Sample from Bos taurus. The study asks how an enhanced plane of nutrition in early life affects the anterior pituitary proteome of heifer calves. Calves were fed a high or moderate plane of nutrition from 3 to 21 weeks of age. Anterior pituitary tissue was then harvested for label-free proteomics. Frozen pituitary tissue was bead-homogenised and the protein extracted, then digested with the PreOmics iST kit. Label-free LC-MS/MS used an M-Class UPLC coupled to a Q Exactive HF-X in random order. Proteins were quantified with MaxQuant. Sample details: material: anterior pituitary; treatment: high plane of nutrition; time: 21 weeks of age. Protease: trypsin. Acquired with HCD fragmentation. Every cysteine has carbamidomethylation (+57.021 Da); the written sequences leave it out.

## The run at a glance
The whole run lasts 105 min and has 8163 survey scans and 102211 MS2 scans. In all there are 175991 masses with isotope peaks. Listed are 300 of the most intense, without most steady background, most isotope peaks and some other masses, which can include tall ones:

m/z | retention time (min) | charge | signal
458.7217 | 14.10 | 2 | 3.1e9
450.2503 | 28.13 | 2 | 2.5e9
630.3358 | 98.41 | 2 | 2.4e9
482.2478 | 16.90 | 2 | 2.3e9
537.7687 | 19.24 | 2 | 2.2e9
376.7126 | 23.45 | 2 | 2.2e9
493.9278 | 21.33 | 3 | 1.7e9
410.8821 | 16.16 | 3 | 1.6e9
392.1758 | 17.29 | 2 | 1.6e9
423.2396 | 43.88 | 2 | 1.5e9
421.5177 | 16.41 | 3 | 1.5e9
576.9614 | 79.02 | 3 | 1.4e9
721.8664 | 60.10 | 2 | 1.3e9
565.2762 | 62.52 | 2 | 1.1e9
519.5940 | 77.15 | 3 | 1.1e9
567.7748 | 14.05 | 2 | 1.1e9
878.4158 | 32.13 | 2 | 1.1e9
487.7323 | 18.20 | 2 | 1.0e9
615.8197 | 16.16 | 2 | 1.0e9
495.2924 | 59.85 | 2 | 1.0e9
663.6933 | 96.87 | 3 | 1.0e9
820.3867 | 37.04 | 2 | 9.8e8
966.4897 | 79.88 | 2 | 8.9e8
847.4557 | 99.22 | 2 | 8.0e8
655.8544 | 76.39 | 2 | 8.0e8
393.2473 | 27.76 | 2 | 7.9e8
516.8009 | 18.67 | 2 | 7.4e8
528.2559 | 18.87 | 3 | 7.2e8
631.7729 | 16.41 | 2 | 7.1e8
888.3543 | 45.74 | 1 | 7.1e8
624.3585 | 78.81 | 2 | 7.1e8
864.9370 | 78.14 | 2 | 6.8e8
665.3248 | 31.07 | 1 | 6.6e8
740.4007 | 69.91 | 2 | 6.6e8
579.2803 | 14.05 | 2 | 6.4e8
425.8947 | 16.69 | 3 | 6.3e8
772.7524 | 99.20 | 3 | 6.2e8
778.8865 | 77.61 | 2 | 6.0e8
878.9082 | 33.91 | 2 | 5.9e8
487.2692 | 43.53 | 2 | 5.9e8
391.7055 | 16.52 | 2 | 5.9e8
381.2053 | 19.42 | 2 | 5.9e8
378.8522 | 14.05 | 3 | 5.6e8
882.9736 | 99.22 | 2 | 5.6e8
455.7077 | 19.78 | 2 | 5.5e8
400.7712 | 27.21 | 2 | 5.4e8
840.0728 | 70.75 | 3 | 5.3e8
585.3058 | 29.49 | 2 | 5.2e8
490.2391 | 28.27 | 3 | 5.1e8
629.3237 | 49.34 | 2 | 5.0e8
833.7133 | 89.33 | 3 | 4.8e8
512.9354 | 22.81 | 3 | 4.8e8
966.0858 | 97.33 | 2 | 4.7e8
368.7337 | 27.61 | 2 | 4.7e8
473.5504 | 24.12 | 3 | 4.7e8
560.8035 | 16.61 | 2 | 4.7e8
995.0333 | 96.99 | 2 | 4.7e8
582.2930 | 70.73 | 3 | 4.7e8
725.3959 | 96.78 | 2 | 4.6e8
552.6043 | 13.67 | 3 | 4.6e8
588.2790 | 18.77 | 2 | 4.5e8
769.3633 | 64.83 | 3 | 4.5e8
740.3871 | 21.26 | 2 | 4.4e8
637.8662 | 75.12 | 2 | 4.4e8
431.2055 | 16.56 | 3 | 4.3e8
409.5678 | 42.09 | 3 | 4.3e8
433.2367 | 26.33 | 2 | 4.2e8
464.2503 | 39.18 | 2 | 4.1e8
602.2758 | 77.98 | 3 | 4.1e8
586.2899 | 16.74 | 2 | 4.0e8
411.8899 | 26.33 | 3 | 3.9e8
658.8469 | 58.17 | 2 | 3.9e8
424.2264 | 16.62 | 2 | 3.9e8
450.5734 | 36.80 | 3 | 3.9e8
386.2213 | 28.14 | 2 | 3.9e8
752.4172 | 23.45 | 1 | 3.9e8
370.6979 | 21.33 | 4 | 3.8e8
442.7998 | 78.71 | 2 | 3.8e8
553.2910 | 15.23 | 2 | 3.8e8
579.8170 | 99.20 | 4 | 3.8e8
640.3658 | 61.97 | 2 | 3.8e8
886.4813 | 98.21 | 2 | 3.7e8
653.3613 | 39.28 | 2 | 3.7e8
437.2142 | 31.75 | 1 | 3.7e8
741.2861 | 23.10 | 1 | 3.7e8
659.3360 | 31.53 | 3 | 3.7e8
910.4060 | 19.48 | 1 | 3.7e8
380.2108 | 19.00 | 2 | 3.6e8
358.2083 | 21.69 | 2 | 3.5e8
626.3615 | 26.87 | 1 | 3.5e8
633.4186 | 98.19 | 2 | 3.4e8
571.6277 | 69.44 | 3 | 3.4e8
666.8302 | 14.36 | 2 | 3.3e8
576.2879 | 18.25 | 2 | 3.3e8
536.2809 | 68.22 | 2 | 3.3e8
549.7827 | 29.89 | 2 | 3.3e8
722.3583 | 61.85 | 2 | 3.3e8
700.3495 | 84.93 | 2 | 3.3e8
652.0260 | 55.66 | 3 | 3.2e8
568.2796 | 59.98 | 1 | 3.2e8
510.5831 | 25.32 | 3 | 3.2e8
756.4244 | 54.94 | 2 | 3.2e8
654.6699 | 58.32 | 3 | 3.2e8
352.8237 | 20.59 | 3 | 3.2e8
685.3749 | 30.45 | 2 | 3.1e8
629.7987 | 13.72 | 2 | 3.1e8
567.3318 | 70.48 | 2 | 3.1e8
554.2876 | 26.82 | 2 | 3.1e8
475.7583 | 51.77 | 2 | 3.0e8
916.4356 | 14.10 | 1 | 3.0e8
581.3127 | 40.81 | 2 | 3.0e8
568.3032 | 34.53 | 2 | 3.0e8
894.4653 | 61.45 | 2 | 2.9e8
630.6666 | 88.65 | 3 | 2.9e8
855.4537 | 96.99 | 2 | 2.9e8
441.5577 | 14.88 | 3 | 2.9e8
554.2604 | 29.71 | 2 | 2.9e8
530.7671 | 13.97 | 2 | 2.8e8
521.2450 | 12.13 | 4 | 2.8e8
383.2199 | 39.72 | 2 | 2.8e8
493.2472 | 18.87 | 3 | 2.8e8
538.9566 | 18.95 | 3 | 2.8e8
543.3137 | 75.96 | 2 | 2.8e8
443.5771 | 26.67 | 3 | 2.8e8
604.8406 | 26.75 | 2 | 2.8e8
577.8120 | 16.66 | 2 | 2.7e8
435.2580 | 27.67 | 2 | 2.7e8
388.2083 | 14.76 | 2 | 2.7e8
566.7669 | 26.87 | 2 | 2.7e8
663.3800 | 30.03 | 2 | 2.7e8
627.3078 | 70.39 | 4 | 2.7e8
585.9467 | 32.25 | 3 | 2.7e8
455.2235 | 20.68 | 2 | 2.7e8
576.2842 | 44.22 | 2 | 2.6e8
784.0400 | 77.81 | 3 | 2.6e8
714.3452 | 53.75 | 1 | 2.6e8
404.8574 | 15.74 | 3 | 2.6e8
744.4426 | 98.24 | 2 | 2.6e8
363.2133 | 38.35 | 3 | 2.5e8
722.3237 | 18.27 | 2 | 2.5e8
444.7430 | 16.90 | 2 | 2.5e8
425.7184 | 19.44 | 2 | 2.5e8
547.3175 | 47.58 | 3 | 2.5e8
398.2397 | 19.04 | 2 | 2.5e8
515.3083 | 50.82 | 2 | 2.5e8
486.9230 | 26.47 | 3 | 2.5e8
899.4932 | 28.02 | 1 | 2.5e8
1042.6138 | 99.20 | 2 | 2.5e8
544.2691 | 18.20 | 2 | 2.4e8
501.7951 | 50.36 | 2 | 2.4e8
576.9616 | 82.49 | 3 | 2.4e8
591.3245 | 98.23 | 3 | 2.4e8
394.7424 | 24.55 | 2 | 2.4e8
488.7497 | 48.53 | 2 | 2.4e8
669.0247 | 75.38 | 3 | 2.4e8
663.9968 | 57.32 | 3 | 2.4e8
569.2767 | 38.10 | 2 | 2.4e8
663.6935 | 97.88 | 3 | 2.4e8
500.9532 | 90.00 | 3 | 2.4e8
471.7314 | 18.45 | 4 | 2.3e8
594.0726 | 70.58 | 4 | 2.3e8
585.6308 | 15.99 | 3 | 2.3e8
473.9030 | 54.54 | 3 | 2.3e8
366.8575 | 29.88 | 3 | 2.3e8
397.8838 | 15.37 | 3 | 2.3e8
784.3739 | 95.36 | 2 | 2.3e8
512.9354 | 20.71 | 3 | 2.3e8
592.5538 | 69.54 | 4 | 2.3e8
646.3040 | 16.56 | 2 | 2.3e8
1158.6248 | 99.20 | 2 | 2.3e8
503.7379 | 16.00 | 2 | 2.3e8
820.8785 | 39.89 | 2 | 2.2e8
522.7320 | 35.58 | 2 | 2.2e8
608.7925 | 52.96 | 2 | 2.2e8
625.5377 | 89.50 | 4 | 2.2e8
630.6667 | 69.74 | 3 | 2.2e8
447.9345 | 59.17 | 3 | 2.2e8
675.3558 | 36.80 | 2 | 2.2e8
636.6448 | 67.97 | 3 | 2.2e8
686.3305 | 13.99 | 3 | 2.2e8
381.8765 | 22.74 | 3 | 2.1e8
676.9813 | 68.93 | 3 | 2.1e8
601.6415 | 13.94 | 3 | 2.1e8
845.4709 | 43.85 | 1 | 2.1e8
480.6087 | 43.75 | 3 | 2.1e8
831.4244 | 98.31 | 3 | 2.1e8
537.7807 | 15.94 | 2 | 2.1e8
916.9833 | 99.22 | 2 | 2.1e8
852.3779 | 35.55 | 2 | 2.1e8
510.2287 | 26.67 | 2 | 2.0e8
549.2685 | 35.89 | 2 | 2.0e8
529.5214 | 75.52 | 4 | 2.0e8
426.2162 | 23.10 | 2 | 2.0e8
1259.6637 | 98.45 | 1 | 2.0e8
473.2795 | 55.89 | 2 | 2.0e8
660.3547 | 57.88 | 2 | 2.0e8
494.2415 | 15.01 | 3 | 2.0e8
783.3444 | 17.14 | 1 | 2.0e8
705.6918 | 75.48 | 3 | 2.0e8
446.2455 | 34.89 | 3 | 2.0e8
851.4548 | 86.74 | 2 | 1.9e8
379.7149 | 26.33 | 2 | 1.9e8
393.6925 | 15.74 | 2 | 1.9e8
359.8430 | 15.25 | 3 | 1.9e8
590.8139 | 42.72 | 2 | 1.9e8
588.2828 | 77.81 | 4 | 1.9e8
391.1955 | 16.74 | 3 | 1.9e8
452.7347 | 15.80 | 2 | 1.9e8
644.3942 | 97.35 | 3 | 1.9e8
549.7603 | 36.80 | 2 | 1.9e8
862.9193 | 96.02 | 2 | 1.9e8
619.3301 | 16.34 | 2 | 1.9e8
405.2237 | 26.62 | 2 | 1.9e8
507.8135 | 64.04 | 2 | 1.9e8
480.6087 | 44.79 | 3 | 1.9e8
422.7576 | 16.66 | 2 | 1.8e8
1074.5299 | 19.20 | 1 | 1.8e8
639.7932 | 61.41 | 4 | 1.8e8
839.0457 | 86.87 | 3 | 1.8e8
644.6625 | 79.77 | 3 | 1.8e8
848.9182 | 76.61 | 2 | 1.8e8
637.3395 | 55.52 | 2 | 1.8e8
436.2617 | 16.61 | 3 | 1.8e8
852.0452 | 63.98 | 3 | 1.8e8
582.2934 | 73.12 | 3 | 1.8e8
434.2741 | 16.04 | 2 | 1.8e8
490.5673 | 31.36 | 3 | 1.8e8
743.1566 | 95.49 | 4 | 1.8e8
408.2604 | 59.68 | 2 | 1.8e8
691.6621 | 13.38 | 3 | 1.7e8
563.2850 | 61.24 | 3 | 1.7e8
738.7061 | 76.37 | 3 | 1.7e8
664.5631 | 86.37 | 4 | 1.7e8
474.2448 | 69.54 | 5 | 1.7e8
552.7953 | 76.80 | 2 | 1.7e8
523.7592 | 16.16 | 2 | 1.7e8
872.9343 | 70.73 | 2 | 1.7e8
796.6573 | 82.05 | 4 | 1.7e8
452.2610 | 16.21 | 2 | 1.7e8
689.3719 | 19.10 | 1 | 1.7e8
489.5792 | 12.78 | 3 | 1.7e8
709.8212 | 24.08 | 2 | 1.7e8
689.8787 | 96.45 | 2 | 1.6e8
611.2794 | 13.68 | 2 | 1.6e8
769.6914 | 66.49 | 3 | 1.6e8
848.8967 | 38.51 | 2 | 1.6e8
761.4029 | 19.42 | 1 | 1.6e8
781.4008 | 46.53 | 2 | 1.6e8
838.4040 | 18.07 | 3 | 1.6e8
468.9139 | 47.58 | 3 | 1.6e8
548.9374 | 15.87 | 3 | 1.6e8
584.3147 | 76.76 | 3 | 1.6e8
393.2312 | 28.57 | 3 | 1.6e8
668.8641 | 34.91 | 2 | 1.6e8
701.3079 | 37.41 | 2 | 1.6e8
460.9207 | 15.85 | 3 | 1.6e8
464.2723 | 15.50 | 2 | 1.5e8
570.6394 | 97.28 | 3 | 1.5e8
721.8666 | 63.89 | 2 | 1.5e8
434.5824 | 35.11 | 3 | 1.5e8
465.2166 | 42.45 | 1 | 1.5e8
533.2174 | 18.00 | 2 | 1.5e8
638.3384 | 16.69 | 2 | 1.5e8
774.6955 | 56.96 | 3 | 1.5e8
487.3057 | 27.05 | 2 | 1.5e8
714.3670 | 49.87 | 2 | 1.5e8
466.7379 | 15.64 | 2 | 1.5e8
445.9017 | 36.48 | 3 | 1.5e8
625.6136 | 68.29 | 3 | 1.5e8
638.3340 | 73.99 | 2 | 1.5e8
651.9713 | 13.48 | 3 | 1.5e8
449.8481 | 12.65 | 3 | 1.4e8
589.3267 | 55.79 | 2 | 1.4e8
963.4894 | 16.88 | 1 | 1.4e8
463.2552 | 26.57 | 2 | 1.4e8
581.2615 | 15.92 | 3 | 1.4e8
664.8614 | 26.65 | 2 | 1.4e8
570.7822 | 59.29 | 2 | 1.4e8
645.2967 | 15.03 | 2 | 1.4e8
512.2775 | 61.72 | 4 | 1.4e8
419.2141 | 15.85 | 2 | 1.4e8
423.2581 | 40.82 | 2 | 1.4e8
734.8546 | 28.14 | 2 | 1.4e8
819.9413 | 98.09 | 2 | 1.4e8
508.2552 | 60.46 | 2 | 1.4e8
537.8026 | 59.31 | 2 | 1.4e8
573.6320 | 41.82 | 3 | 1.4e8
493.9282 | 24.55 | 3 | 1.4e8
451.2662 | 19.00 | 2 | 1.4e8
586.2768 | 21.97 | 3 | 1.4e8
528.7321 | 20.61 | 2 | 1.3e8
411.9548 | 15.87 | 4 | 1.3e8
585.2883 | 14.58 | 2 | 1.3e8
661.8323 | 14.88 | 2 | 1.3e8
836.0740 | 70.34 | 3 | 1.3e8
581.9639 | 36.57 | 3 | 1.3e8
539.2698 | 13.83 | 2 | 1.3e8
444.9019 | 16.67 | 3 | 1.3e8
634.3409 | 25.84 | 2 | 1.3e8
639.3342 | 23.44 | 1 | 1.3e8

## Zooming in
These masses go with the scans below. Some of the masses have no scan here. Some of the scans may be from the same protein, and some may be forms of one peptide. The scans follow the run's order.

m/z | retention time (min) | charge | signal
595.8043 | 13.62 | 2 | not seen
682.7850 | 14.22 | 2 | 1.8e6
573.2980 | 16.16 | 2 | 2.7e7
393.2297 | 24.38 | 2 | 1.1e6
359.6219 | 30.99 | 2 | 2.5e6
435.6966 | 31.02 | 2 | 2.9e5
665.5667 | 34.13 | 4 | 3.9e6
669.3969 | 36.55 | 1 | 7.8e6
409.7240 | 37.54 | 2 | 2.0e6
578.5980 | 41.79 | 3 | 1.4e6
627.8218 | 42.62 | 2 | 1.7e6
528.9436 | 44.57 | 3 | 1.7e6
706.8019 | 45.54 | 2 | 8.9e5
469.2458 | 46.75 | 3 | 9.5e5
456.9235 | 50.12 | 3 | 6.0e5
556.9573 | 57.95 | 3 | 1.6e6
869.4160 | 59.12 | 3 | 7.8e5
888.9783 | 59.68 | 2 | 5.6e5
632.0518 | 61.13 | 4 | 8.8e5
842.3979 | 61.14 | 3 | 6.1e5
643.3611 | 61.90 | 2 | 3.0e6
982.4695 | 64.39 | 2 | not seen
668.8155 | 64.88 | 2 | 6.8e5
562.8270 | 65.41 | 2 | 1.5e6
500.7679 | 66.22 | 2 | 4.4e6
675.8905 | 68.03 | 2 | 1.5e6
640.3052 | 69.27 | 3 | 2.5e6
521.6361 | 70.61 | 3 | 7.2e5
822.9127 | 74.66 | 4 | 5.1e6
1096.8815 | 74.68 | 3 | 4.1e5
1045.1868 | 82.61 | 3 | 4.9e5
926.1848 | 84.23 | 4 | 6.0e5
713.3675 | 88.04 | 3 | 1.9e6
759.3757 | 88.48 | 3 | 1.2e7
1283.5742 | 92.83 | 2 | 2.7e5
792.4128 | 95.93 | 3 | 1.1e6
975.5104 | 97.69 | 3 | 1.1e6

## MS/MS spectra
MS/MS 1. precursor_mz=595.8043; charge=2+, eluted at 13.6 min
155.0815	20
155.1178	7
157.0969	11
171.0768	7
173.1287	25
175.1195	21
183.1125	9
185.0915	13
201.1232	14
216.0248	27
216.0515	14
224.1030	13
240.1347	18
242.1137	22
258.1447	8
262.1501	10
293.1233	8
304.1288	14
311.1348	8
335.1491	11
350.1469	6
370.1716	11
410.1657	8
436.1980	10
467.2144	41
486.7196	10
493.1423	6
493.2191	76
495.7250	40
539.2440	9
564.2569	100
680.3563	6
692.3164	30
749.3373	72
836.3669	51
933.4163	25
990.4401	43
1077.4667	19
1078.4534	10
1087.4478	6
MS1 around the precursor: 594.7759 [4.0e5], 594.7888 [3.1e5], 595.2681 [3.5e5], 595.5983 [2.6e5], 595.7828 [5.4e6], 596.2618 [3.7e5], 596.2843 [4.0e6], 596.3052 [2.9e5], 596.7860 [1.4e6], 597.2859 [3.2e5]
Identified fragments: no ion series assigned
Peptide call: unidentified
A peptide near this m/z would explain some peaks: LSGPSGQAGTCR (2+, m/z 595.78): y1 175.12 | b2 201.12 | b3 258.14 | y2 335.15 | y3 436.20 | y4 493.22 | y5 564.26 | y6 692.32 | y7 749.34 | y8 836.37 | y9 933.42 | y10 990.44

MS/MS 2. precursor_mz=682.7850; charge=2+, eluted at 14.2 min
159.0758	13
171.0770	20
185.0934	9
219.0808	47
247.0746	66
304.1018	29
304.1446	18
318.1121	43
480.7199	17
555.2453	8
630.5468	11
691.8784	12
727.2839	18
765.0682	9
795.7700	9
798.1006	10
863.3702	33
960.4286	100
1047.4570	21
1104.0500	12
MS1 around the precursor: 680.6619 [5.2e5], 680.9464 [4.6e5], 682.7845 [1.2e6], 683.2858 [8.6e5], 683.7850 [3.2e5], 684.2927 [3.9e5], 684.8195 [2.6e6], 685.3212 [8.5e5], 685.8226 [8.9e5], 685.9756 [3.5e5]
Identified fragments: y9 960.43 | b2 247.07 | a2 219.08 | b3 318.11 | y8 863.37 | y10 1047.46 | y9++ 480.72 | internal AS 159.08 | internal SP 185.09
Peptide call: DMASPPSDSNESK
Probability: 90%

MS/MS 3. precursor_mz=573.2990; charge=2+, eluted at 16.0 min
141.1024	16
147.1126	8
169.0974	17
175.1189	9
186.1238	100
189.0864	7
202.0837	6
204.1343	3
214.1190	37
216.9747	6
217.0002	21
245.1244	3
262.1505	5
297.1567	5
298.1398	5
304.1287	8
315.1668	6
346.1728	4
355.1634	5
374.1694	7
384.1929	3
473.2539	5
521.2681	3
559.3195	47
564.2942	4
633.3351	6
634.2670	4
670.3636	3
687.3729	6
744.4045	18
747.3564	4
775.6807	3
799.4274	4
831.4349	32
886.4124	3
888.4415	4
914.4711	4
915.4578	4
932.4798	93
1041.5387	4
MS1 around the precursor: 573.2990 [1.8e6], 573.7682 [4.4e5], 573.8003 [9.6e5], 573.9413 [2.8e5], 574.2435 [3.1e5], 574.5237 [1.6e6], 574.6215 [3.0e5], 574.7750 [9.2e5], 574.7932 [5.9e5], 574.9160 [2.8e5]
Identified fragments: a2 186.12 | y9 932.48 | y5 559.32 | b2 214.12 | y8 831.43 | y7 744.40 | y1 175.12 | internal TSGQ 374.17 | internal TS 189.09 | b3 315.17 | y6 687.37 | b3-NH3 298.14 | b3-H2O 297.16 | y2 262.15 | prec-H2O++ 564.29 | y9-NH3 915.46 | y9-H2O 914.47 | y2-NH3 245.12
Peptide call: NVTSGQPSISR
Probability: 99%

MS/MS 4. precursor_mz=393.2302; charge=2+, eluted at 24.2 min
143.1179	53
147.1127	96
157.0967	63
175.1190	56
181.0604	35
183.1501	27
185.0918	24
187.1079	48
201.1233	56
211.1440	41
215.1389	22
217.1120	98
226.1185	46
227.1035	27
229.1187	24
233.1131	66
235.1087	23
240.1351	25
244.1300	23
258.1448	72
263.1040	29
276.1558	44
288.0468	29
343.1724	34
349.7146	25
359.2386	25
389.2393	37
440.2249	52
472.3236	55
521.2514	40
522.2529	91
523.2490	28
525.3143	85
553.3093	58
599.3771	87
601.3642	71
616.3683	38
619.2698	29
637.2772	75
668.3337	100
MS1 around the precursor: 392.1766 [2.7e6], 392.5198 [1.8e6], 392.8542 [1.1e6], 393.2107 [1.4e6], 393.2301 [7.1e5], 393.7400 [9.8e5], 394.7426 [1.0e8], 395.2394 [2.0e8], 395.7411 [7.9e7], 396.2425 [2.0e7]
Identified fragments: y5 601.36 | a2 157.10 | y1 175.12 | y4 472.32 | y3 359.24 | y6++ 349.71 | b2 185.09
Peptide call: SPELLAR
Probability: 90%

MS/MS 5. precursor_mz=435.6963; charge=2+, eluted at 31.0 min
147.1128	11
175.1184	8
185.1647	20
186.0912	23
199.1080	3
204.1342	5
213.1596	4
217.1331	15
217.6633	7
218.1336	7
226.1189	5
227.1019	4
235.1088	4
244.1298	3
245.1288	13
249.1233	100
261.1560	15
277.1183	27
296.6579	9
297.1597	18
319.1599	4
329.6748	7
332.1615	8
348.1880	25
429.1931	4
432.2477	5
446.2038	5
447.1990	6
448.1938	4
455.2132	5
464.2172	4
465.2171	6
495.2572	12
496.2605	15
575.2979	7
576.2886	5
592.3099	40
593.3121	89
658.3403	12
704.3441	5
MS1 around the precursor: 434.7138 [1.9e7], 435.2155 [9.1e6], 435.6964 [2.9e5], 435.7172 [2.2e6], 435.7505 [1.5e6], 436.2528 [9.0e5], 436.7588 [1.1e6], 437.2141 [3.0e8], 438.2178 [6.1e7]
Identified fragments: no ion series assigned
Peptide call: no reliable match

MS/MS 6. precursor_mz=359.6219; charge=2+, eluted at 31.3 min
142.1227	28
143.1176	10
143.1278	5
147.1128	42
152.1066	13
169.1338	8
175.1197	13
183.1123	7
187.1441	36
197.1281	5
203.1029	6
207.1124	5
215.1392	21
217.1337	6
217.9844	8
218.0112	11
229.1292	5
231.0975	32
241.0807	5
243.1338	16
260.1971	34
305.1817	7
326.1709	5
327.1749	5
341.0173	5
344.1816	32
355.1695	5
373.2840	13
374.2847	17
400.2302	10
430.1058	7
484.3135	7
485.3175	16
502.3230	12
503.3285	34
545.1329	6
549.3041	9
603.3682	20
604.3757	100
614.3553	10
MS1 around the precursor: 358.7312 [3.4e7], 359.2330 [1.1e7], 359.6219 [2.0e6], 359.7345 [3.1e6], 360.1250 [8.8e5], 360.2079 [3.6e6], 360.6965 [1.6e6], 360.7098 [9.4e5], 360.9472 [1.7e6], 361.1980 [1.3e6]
Identified fragments: no ion series assigned
Peptide call: not identified

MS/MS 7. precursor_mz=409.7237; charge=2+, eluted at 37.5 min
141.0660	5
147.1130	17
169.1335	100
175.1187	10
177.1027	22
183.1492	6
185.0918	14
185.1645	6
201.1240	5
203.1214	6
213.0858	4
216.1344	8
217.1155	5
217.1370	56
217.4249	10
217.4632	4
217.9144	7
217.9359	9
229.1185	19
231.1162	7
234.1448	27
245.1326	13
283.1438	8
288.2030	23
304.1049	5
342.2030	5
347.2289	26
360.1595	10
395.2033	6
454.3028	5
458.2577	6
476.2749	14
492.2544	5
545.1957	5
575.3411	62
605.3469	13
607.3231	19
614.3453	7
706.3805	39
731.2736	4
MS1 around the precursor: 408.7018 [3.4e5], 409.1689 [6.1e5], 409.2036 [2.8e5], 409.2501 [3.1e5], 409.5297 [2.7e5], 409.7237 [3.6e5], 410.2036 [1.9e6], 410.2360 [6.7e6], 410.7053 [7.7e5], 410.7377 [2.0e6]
Identified fragments: no ion series assigned
Peptide call: unknown

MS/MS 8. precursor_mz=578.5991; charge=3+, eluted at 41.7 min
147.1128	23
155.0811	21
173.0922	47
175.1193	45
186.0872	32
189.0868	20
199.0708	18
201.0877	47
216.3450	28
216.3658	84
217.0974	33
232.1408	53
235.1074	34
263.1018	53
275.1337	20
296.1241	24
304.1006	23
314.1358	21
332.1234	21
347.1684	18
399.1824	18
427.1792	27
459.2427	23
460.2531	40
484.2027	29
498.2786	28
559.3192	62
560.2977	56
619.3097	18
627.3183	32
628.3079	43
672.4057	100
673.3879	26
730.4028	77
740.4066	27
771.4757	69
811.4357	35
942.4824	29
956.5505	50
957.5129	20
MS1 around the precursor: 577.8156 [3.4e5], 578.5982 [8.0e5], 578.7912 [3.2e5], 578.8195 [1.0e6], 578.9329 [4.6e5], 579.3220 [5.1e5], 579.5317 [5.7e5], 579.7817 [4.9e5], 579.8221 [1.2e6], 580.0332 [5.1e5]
Identified fragments: b2 263.10 | y1 175.12 | y11++ 628.31 | y7 811.44 | a2 235.11 | y5 627.32 | y8 942.48 | y4 498.28 | y6 740.41 | internal SEP-H2O 296.12 | internal SEP 314.14 | b3-H2O 332.12 | y11-H2O++ 619.31
Peptide call: FDSEPSEMALEHSVR
Probability: 99%
Likely also present: AEGQVLVLDGR (2+, m/z 578.82): b2 201.09 | y2 232.14 | y3 347.17 | y4 460.25 | y5 559.32 | y6 672.41 | y7 771.48 | y9 956.55

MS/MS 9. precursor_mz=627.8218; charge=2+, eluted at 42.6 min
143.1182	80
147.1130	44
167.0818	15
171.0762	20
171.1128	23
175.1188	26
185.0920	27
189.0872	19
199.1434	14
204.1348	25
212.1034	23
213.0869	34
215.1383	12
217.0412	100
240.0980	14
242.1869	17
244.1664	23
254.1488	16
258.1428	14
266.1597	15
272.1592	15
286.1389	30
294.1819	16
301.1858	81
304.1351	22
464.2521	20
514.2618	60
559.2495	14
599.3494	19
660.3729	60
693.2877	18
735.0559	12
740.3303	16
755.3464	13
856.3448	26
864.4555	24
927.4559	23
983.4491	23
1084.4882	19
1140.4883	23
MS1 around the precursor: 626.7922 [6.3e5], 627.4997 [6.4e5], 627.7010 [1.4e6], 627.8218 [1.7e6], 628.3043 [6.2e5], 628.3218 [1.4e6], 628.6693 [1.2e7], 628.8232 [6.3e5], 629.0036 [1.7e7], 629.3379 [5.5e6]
Identified fragments: y3 301.19 | y6 660.37 | y1 147.11 | y2 204.13 | y8 864.46 | y4 464.25 | b2-H2O 171.08 | b2 189.09
Peptide call: STTTGFPVYPGK
Probability: 99%

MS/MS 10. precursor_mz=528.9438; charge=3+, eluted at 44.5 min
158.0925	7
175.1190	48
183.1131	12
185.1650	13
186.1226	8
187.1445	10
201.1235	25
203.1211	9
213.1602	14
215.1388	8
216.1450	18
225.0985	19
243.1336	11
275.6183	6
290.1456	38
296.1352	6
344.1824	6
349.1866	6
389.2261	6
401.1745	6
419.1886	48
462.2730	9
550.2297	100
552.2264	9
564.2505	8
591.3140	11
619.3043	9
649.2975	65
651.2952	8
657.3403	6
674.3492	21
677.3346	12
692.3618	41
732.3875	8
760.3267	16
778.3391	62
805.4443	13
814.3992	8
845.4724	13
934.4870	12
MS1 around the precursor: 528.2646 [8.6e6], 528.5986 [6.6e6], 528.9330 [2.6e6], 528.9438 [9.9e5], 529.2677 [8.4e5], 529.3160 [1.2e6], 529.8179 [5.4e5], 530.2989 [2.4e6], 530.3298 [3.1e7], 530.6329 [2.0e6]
Identified fragments: y1 175.12 | b2 225.10 | y5 677.33 | y6 814.40 | y4 564.25 | y1-NH3 158.09 | b3 296.14 | b6 657.34
Peptide call: SHAIFTIHLCQTR selected as M+1
Probability: 99%

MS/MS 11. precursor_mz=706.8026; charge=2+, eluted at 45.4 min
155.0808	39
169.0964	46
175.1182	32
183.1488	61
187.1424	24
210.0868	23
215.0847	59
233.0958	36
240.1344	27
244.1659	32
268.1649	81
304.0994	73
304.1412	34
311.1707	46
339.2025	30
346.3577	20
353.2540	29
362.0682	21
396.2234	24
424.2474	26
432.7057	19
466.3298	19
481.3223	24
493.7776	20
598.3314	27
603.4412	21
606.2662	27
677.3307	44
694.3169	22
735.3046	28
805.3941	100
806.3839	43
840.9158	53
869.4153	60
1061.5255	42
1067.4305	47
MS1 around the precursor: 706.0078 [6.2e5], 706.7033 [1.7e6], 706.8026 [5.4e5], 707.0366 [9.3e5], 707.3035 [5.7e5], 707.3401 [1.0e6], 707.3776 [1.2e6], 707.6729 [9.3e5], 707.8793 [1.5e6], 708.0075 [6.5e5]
Identified fragments: b2-H2O 215.08 | y9 1067.43 | b2 233.10 | y1 175.12 | y6 735.30 | y5 606.27
Peptide call: MTISNMEADMNR
Probability: 90%

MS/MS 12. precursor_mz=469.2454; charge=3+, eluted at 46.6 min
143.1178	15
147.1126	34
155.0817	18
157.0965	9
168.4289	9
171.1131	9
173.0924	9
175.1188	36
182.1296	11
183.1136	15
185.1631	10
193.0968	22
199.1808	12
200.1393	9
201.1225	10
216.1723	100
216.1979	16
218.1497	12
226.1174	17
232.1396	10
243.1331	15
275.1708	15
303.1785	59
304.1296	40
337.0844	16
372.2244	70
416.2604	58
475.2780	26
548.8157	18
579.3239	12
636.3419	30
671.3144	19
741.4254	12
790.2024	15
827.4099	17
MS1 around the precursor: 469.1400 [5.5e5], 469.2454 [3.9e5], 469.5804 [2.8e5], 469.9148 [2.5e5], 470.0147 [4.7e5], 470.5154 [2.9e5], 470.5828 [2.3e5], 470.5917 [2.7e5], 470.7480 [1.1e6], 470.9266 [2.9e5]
Identified fragments: y3 303.18 | y4 416.26 | y1 175.12 | y6 636.34 | b6 671.31 | b8 827.41 | y5 579.32 | y2 232.14
Peptide call: FEHSLGVGYLAGR
Probability: 99%

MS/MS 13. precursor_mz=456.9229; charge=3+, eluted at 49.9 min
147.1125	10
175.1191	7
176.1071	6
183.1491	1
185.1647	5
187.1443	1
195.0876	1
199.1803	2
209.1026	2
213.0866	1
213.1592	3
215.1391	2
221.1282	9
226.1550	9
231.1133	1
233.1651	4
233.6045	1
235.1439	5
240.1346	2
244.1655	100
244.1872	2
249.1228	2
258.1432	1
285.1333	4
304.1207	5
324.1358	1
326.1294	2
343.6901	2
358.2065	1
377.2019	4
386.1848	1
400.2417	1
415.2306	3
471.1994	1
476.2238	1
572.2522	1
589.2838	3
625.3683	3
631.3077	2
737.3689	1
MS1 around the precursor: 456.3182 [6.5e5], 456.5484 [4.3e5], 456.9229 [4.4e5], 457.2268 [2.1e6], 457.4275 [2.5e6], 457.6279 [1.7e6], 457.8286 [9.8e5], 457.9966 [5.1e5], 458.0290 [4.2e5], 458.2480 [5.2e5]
Identified fragments: y1 147.11 | y6 625.37 | y4 415.23 | b5 631.31 | y3 358.21
Peptide call: KLEEMLPLGPNK
Probability: 85%

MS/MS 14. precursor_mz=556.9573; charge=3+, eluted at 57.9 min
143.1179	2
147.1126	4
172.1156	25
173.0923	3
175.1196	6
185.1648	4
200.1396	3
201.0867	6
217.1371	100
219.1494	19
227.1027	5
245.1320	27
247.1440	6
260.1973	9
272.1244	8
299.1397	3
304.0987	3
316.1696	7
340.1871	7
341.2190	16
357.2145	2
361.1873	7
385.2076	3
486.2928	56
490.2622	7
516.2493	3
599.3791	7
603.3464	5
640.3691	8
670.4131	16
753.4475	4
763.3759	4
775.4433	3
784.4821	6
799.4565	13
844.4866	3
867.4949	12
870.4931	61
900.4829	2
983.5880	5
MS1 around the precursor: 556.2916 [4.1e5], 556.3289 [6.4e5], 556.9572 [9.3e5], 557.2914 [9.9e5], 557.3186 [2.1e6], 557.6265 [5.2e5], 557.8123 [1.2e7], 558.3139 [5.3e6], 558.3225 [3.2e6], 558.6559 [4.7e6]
Identified fragments: y4 490.26 | y1 175.12 | y5 603.35 | y6 763.38 | b8 775.44
Peptide call: LTGHLGPVMCLTVDR
Probability: 90%
Likely also present: MIAEAIPELK (2+, m/z 557.81): y1 147.11 | b2 245.13 | y2 260.20 | b3 316.17 | y4 486.29 | b5 516.25 | y5 599.38 | y6 670.41 | y7 799.46 | y8 870.49

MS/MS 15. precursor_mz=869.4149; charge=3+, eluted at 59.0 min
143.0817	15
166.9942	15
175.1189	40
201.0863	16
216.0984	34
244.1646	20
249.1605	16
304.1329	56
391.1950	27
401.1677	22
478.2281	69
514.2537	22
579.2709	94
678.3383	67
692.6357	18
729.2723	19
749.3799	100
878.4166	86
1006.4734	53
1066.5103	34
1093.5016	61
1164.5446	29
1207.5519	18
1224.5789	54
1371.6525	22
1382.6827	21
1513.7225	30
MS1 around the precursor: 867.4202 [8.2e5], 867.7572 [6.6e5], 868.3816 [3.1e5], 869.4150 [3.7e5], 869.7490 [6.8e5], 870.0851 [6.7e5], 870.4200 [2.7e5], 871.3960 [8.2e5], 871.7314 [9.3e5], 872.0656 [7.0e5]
Identified fragments: y7 749.38 | y5 579.27 | y8 878.42 | y4 478.23 | y6 678.34 | y10 1093.50 | b13 1224.58 | y9 1006.47 | y1 175.12 | b11 1066.51 | internal SQ 216.10 | b16 1513.72 | y11 1164.54 | y3 391.20 | b14 1371.65 | b5 514.25 | b4 401.17 | b25-H2O++ 1207.55 | internal AE 201.09 | b2 143.08
Peptide call: AAEELSSGHLASAFAASQEAVTSSER
Probability: 99%

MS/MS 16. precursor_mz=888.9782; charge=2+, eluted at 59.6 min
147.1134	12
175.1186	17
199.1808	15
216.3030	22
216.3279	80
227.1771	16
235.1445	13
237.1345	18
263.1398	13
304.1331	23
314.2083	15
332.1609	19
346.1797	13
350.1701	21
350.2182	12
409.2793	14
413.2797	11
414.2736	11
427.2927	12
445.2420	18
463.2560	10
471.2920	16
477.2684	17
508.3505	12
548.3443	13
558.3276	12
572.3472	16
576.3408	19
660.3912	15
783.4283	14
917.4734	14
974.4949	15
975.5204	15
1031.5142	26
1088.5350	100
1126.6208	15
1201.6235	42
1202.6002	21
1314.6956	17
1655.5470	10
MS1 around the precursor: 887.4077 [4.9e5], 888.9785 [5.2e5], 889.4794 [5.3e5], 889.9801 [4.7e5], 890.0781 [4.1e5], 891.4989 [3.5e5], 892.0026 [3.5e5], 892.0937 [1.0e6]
Identified fragments: y14 1088.54 | y15 1201.62 | y13 1031.51 | b3 350.17 | b3-H2O 332.16 | b5 576.34 | b4-H2O 445.24 | y16 1314.70 | internal YSLL 477.27 | y5 471.29 | internal LL 227.18 | y6 572.35 | internal SLL 314.21 | internal LL-CO 199.18 | y12 974.49 | y11 917.47 | a5 548.34 | a2 235.14 | b2 263.14 | internal SLLL 427.29 | y1 147.11 | b5-H2O 558.33 | y4 414.27 | b4 463.26
Peptide call: VYSLLLGGGGGGSSTGPAVK
Probability: 99%

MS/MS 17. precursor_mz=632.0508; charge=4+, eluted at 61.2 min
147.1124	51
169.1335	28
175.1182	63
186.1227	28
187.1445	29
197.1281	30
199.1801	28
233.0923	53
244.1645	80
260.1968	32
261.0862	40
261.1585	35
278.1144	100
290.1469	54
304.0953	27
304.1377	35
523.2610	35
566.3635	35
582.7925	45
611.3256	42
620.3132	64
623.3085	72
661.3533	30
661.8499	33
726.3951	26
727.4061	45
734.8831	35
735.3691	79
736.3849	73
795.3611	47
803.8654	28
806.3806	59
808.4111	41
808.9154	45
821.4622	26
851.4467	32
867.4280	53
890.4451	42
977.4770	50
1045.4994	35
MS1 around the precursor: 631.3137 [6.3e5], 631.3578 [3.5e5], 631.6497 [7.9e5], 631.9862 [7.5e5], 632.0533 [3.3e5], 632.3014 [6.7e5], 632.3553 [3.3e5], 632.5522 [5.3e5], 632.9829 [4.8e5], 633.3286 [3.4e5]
Identified fragments: y1 175.12 | b8 806.38 | y2 290.15 | y7 795.36 | y8-H2O 890.45 | y9 1045.50 | y9++ 523.26 | y14++ 803.87
Peptide call: GHESPINAICVNSTHIFTAADDR
Probability: 90%

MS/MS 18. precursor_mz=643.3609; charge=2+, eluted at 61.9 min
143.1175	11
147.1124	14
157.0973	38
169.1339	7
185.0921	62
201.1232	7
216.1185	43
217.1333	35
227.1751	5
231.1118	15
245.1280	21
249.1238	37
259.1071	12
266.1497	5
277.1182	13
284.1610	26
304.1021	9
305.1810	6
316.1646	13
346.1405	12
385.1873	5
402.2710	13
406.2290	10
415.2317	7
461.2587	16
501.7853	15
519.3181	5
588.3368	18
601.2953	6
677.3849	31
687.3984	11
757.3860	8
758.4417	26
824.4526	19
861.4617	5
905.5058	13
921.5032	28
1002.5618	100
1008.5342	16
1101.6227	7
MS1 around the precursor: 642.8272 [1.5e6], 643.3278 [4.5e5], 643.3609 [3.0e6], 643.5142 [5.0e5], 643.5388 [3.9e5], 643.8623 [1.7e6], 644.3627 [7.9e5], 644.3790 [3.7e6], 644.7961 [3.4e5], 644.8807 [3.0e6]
Identified fragments: y10 1002.56 | b2 185.09 | a2 157.10 | internal PF-CO 217.13 | b3 284.16 | y8 758.44 | internal PF 245.13 | y6 588.34 | y10++ 501.79 | y1 147.11 | y9 905.51 | y4 402.27 | internal PFA 316.16 | y7 687.40 | internal VPFA 415.23 | y11 1101.62 | internal PFAVAN[+0.9840] 601.30 | b3-H2O 266.15
Peptide call: SPVPFAVAN[+0.9840]GVVK
Probability: 98%

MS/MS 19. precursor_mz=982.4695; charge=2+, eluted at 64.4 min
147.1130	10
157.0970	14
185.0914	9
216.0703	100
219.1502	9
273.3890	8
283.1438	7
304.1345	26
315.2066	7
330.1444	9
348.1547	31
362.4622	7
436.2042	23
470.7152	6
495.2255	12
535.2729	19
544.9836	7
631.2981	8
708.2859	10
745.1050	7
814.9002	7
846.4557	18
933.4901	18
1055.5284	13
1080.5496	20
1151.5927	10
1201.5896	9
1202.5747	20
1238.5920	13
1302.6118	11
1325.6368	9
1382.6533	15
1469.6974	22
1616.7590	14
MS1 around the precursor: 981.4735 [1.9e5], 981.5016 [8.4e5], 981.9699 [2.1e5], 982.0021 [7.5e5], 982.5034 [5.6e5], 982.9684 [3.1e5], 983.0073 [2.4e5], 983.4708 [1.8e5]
Identified fragments: b3 348.15 | y4 436.20 | y15 1469.70 | y10 1080.55 | y5 535.27 | y8 846.46 | y9 933.49 | y14 1382.65 | a2 157.10 | y16 1616.76 | b4 495.23 | y11 1151.59 | b7-H2O 708.29 | y1 147.11 | y13 1325.64 | b3-H2O 330.14 | b2 185.09
Peptide call: SPYFSGSSAFSPTIVSSDK
Probability: 99%

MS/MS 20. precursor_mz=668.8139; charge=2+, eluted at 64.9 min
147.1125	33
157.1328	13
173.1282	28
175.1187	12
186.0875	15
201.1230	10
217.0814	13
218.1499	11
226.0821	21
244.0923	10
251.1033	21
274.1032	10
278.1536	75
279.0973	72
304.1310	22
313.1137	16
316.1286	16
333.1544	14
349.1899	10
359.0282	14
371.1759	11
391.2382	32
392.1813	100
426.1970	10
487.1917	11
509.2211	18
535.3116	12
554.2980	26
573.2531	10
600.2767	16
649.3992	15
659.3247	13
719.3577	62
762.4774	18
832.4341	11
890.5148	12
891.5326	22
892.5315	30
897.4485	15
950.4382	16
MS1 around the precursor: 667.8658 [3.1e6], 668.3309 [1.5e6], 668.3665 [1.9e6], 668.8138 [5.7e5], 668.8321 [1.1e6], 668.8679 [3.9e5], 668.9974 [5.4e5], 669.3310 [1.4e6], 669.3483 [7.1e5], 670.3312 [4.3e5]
Identified fragments: y7 950.44 | b2 217.08 | y1 175.12 | b3 274.10
Peptide call: SEGIMTWELDR
Probability: 90%

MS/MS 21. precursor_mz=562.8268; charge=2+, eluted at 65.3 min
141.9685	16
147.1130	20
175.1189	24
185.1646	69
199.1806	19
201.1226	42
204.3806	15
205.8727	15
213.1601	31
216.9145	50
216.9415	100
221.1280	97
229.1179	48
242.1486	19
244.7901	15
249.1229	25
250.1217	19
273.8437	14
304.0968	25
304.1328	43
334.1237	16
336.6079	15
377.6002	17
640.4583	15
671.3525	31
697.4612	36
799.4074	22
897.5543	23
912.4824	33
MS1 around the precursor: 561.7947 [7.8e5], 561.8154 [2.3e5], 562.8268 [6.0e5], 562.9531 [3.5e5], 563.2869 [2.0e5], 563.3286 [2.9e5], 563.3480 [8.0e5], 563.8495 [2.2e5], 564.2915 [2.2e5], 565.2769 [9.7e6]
Identified fragments: a2 185.16 | y7 912.48 | y5 671.35 | b2 213.16 | y1 175.12 | y6 799.41
Peptide call: LVIQSYFVR
Probability: 98%

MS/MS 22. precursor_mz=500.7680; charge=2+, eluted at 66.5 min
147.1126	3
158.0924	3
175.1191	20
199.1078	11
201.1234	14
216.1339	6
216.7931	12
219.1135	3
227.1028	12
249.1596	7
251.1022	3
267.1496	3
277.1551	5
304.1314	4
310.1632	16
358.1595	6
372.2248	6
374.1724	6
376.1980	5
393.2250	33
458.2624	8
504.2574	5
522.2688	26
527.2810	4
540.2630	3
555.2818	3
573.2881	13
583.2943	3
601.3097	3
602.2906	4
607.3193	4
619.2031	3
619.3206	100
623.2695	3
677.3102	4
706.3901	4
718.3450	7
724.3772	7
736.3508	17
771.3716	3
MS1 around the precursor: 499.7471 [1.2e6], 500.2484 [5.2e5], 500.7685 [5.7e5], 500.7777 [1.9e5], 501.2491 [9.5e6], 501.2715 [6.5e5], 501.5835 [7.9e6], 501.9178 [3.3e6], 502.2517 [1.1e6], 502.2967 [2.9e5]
Identified fragments: y1 175.12 | y6 724.38 | a2 249.16 | b2 277.16 | y4 540.26 | y1-NH3 158.09
Peptide call: LYALFMSR
Probability: 90%
Likely also present: SKIEDYFPEFAR (3+, m/z 501.25): b2 216.13 | y3 393.23 | b4 458.26 | y4 522.27 | b5 573.29 | y5 619.32 | b6 736.35

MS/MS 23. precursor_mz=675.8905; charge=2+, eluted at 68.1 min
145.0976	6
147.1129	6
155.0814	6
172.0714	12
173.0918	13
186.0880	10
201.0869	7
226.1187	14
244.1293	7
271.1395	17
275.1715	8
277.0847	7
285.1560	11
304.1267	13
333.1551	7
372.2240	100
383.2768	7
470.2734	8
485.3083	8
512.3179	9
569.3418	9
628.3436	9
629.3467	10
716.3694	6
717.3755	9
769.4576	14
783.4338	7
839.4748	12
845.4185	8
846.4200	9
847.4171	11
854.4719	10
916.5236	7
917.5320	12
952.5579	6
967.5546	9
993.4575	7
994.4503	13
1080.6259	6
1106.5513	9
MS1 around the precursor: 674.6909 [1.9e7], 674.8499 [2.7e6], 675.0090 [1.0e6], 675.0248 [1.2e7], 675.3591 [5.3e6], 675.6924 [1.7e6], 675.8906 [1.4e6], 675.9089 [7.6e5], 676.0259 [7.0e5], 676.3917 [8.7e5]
Identified fragments: b3 271.14 | b2 172.07 | y8 854.47 | y9 967.55 | y7 783.43 | y1 147.11
Peptide call: GNVILAVAEHISK
Probability: 90%
Likely also present: RLLEGM[+15.9949]EM[+15.9949]IFGQVIPGAK (3+, m/z 674.36): y3 275.17 | y4 372.22 | b3 383.28 | y5 485.31 | b4 512.32 | b5 569.34 | b6 716.37 | y8 769.46 | b7 845.42 | y9 916.52

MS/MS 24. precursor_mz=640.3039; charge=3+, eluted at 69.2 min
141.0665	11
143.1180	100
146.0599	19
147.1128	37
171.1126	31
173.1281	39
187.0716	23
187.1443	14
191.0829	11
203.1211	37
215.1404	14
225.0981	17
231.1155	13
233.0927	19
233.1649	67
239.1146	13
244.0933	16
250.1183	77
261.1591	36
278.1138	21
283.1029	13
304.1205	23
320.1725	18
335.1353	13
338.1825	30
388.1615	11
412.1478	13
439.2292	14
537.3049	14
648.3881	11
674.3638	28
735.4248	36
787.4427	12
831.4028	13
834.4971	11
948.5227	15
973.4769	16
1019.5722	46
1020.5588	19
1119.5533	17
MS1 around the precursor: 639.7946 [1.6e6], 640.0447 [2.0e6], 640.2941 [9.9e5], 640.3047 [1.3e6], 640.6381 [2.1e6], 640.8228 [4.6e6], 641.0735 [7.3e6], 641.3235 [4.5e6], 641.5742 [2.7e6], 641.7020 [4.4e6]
Identified fragments: y1 147.11 | y5 674.36 | y9 1119.55 | y4 537.30 | b5-NH3 412.15 | y14++ 831.40 | y6 787.44
Peptide call: AGEGNEEISNMIHNYIK
Probability: 90%

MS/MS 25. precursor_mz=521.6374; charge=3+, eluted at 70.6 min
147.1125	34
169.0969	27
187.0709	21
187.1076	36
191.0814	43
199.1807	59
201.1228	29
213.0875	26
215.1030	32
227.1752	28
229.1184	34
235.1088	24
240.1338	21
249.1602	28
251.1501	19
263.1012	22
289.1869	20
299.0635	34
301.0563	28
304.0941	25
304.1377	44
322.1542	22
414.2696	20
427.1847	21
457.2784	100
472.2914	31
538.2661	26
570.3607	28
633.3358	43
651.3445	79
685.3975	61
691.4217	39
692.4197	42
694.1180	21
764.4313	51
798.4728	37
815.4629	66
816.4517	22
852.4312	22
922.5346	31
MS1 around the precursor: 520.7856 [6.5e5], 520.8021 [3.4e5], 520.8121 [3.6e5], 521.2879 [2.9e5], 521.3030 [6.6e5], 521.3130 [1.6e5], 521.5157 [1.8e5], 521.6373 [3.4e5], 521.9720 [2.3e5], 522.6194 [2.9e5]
Identified fragments: y5 457.28 | b6 651.34 | b7 764.43 | b6-H2O 633.34 | y8 798.47 | y1 147.11 | y2-NH3 201.12 | y6 570.36 | b5 538.27 | internal PAA 240.13 | y3 289.19 | b2 251.15
Peptide call: IHAESLLLDLPAAAK selected as M+1
Probability: 99%

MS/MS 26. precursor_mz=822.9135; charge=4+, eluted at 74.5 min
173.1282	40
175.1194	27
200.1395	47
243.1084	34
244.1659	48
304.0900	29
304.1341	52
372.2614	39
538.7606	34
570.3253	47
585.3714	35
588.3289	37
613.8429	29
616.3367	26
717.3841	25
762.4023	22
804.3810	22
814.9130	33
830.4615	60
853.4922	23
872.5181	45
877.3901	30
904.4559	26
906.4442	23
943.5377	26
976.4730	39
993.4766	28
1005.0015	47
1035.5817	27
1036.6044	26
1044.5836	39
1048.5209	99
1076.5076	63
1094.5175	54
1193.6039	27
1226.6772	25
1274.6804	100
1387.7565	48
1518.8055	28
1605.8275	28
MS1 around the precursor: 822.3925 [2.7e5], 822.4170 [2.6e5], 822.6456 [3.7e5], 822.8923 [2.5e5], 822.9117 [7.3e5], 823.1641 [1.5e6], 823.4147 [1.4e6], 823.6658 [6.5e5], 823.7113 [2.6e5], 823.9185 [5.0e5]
Identified fragments: y11 1274.68 | y20++ 1048.52 | b12-H2O 1076.51 | y7 830.46 | b12 1094.52 | y2 244.17 | y12 1387.76 | y5-H2O 570.33 | y19++ 1005.00 | b2 200.14 | y9 1044.58 | y3 372.26 | y5 588.33 | b12-H2O++ 538.76 | b20-NH3++ 877.39 | y13 1518.81 | b11 993.48 | y14 1605.83 | b13 1193.60 | y16++ 904.46 | y8 943.54 | y6 717.38 | b10 906.44 | b8 762.40
Peptide call: KAPGFGGFGSSTVSGGSTTSMITETIIETDKPK
Probability: 99%

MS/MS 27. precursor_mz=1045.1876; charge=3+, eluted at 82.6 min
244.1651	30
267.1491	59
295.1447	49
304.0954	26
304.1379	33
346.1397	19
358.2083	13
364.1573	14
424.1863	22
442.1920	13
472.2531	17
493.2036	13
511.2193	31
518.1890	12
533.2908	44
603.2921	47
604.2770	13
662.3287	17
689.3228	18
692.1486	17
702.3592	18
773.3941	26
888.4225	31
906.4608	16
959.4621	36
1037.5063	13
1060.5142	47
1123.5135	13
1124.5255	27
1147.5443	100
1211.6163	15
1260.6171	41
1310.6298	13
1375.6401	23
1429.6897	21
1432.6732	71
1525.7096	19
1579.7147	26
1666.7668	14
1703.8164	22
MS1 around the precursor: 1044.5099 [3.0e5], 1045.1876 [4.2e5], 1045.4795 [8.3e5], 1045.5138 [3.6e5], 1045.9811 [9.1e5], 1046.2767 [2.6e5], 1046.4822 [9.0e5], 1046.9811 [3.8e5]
Identified fragments: y5++ 267.15 | y20++ 1060.51 | y5 533.29 | y16 1703.82 | b14 1429.69 | y6 662.33 | y8 906.46 | b12 1211.62
Peptide call: HTELSVASTSVVSMPSEQSVAVMLEPSTTK selected as M+1
Probability: 60%

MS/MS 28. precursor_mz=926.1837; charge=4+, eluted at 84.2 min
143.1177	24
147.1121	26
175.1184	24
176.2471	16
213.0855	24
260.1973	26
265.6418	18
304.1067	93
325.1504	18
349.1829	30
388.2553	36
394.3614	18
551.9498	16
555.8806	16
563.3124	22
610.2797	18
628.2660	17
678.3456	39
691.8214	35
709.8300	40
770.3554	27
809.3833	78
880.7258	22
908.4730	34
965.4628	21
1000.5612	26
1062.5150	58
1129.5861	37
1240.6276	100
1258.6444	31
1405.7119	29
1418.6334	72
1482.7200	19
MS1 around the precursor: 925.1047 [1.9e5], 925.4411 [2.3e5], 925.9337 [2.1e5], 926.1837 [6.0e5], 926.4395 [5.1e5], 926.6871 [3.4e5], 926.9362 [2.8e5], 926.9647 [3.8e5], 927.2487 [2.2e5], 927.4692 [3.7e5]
Identified fragments: y7 809.38 | y14 1418.63 | y10 1062.52 | y14++ 709.83 | y6 678.35 | y3 349.18 | y1 175.12 | y5 563.31 | y9 965.46
Peptide call: QNEIAMFPHEVNHFFPGSTVPDSGPGVMDTISSR selected as M+1
Probability: 55%

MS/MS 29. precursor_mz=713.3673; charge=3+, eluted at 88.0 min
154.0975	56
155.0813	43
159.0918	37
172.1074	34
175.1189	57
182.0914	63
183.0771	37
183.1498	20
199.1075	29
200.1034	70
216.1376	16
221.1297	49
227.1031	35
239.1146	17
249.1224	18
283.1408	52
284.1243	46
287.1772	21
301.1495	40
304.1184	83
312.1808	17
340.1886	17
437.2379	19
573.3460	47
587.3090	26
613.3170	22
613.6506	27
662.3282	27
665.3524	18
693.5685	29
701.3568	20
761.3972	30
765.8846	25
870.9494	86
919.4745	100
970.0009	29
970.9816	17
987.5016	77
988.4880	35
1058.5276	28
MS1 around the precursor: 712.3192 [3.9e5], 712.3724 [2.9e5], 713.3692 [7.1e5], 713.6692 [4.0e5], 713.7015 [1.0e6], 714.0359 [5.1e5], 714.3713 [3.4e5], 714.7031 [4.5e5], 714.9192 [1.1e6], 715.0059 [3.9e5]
Identified fragments: y15++ 919.47 | y14++ 870.95 | b2 200.10 | b2-H2O 182.09 | y1 175.12 | b3-H2O 283.14 | y4 573.35 | b3-NH3 284.12 | b3 301.15 | b2-NH3 183.08 | imm W 159.09 | a2 172.11 | internal TP 199.11 | y16++ 970.00 | y15+++ iso1 613.65 | y9++ 587.31 | y12++ 765.88 | y15+++ 613.32 | y4++ 287.18 | y11++ 701.36 | internal PPIE 437.24 | internal PPIELD 665.35 | internal PIE 340.19
Peptide call: QATPPIELDAVWEDIRER
Probability: 90%

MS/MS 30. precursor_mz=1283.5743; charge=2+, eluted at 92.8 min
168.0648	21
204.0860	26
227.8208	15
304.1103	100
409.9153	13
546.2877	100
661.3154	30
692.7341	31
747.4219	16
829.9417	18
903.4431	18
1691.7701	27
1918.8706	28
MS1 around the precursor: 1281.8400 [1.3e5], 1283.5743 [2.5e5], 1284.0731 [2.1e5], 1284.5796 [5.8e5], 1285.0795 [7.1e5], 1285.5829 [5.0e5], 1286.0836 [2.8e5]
Identified fragments: y5 546.29 | y6 661.32 | y15 1691.77 | y8 903.44
Peptide call: MSDWQGAVDSCLEALEIDPSNTK
Probability: 60%

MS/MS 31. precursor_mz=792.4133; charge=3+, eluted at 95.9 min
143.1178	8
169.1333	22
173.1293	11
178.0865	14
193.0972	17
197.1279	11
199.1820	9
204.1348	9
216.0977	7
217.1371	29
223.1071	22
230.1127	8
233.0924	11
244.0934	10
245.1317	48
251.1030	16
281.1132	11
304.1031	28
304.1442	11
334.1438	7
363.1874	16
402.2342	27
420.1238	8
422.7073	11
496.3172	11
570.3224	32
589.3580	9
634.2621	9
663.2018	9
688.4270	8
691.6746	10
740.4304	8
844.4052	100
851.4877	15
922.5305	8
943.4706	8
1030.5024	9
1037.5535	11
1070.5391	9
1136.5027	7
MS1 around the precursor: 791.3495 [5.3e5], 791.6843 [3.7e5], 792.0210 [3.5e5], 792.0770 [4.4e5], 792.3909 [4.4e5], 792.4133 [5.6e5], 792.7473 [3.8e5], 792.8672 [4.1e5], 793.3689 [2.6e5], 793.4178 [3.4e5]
Identified fragments: y7 844.41 | b2 245.13 | a2 217.14 | y7++ 422.71 | y9 1030.50 | y5 634.26 | y8 943.47 | b7 740.43
Peptide call: LMVPVTVVFTQESVPLDDQEK selected as M+1
Probability: 90%

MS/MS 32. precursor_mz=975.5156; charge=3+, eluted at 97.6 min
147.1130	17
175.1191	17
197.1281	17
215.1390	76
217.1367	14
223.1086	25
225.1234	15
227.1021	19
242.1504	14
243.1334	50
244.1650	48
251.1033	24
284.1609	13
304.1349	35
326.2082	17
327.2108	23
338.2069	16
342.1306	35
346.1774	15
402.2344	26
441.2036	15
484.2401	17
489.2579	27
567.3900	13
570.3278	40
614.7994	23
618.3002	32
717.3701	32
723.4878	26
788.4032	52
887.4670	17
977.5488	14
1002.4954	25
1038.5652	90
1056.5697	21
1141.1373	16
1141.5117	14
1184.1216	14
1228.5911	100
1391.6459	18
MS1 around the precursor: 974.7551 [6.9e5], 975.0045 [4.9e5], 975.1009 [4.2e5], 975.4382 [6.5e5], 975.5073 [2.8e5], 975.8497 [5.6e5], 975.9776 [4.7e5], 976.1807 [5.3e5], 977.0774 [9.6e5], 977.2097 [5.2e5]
Identified fragments: y19++ 1038.57 | a2 215.14 | b2 243.13 | y2 244.17 | y6 723.49 | y1 147.11 | internal PASID 484.24 | b3-H2O 338.21 | b2-H2O 225.12 | y22++ 1184.12 | y5 567.39
Peptide call: EILSDSGFPASIDDINEADLVRPLLPK
Probability: 90%

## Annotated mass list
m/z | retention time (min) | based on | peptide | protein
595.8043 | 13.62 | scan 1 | unknown | -
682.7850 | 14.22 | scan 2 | DMASPPSDSNESK | SEC23IP
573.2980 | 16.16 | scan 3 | NVTSGQPSISR | AVEN
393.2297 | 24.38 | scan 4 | SPELLAR | CUL1
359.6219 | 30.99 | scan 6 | unknown | -
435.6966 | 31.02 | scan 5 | unknown | -
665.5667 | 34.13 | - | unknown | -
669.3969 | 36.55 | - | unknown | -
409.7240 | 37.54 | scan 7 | unknown | -
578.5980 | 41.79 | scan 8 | FDSEPSEMALEHSVR | SON
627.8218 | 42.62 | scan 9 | STTTGFPVYPGK | AVEN
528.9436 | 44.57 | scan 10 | SHAIFTIHLCQTR selected as M+1 | KIF21A
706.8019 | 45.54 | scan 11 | MTISNMEADMNR | KIF21A
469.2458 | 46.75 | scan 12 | FEHSLGVGYLAGR | SAMHD1
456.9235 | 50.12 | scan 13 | KLEEMLPLGPNK | FAM120B
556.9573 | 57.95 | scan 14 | LTGHLGPVMCLTVDR | KIF21A
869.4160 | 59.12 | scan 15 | AAEELSSGHLASAFAASQEAVTSSER | PIGS
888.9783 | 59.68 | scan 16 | VYSLLLGGGGGGSSTGPAVK | FAM120B
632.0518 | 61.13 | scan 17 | GHESPINAICVNSTHIFTAADDR | KIF21A
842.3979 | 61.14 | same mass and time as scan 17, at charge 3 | GHESPINAICVNSTHIFTAADDR | KIF21A
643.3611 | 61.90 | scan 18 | SPVPFAVAN[+0.9840]GVVK | SEC23IP
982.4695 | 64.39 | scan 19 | SPYFSGSSAFSPTIVSSDK | KIF21A
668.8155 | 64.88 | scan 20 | SEGIMTWELDR | PIGS
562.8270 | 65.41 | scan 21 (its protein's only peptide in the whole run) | LVIQSYFVR | IFT25 (rests on one peptide)
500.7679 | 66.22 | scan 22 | LYALFMSR | SEC23IP
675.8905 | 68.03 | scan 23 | GNVILAVAEHISK | FAM120B
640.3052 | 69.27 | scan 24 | AGEGNEEISNMIHNYIK | KIF21A
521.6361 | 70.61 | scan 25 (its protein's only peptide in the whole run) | IHAESLLLDLPAAAK selected as M+1 | OSBPL3 (rests on one peptide)
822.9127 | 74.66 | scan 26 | KAPGFGGFGSSTVSGGSTTSMITETIIETDKPK | ARCN1
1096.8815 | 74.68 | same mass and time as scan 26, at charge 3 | KAPGFGGFGSSTVSGGSTTSMITETIIETDKPK | ARCN1
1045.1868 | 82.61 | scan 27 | HTELSVASTSVVSMPSEQSVAVMLEPSTTK selected as M+1 (uncertain) | SON, if the peptide is right
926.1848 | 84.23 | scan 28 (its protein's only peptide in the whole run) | QNEIAMFPHEVNHFFPGSTVPDSGPGVMDTISSR selected as M+1 (uncertain) | OSBPL3, if the peptide is right (rests on one peptide)
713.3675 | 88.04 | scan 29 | QATPPIELDAVWEDIRER | PRPF40A
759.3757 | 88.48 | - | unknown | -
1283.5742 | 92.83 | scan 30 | MSDWQGAVDSCLEALEIDPSNTK (uncertain) | PPID, if the peptide is right
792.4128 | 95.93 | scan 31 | LMVPVTVVFTQESVPLDDQEK selected as M+1 | PIGS
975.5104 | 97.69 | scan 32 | EILSDSGFPASIDDINEADLVRPLLPK | SON

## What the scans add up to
- Scans 2, 18 and 22: 3 peptides of SEC23-interacting protein (SEC23IP, A0AAA9TNE8). These scans cover residues 526-533, 568-580 and 700-712 of its 966 residues.
- Scans 3 and 9: 2 peptides of Apoptosis and caspase activation inhibitor (AVEN, E1BMD5). These scans cover residues 239-250 and 329-339 of its 355 residues.
- Scans 8 and 32: 2 peptides of Protein SON (SON, F1MYN8). These scans cover residues 156-170 and 1711-1737 of its 2422 residues. Scan 27 may belong here too.
- Scans 10, 11, 14, 17, 19 and 24: 6 peptides of Kinesin-like protein KIF21A (KIF21A, A0AAA9S5G5). These scans cover residues 226-238, 468-484, 514-532, 938-949, 1487-1501 and 1623-1645 of its 1673 residues.
- Scans 13, 16 and 23: 3 peptides of Constitutive coactivator of peroxisome proliferator-activated receptor gamma (FAM120B, A6QNT4). These scans cover residues 261-273, 283-294 and 450-469 of its 700 residues.
- Scans 15, 20 and 31: 3 peptides of GPI-anchor transamidase component PIGS (PIGS, Q3SZL5). These scans cover residues 61-81, 415-425 and 475-500 of its 555 residues.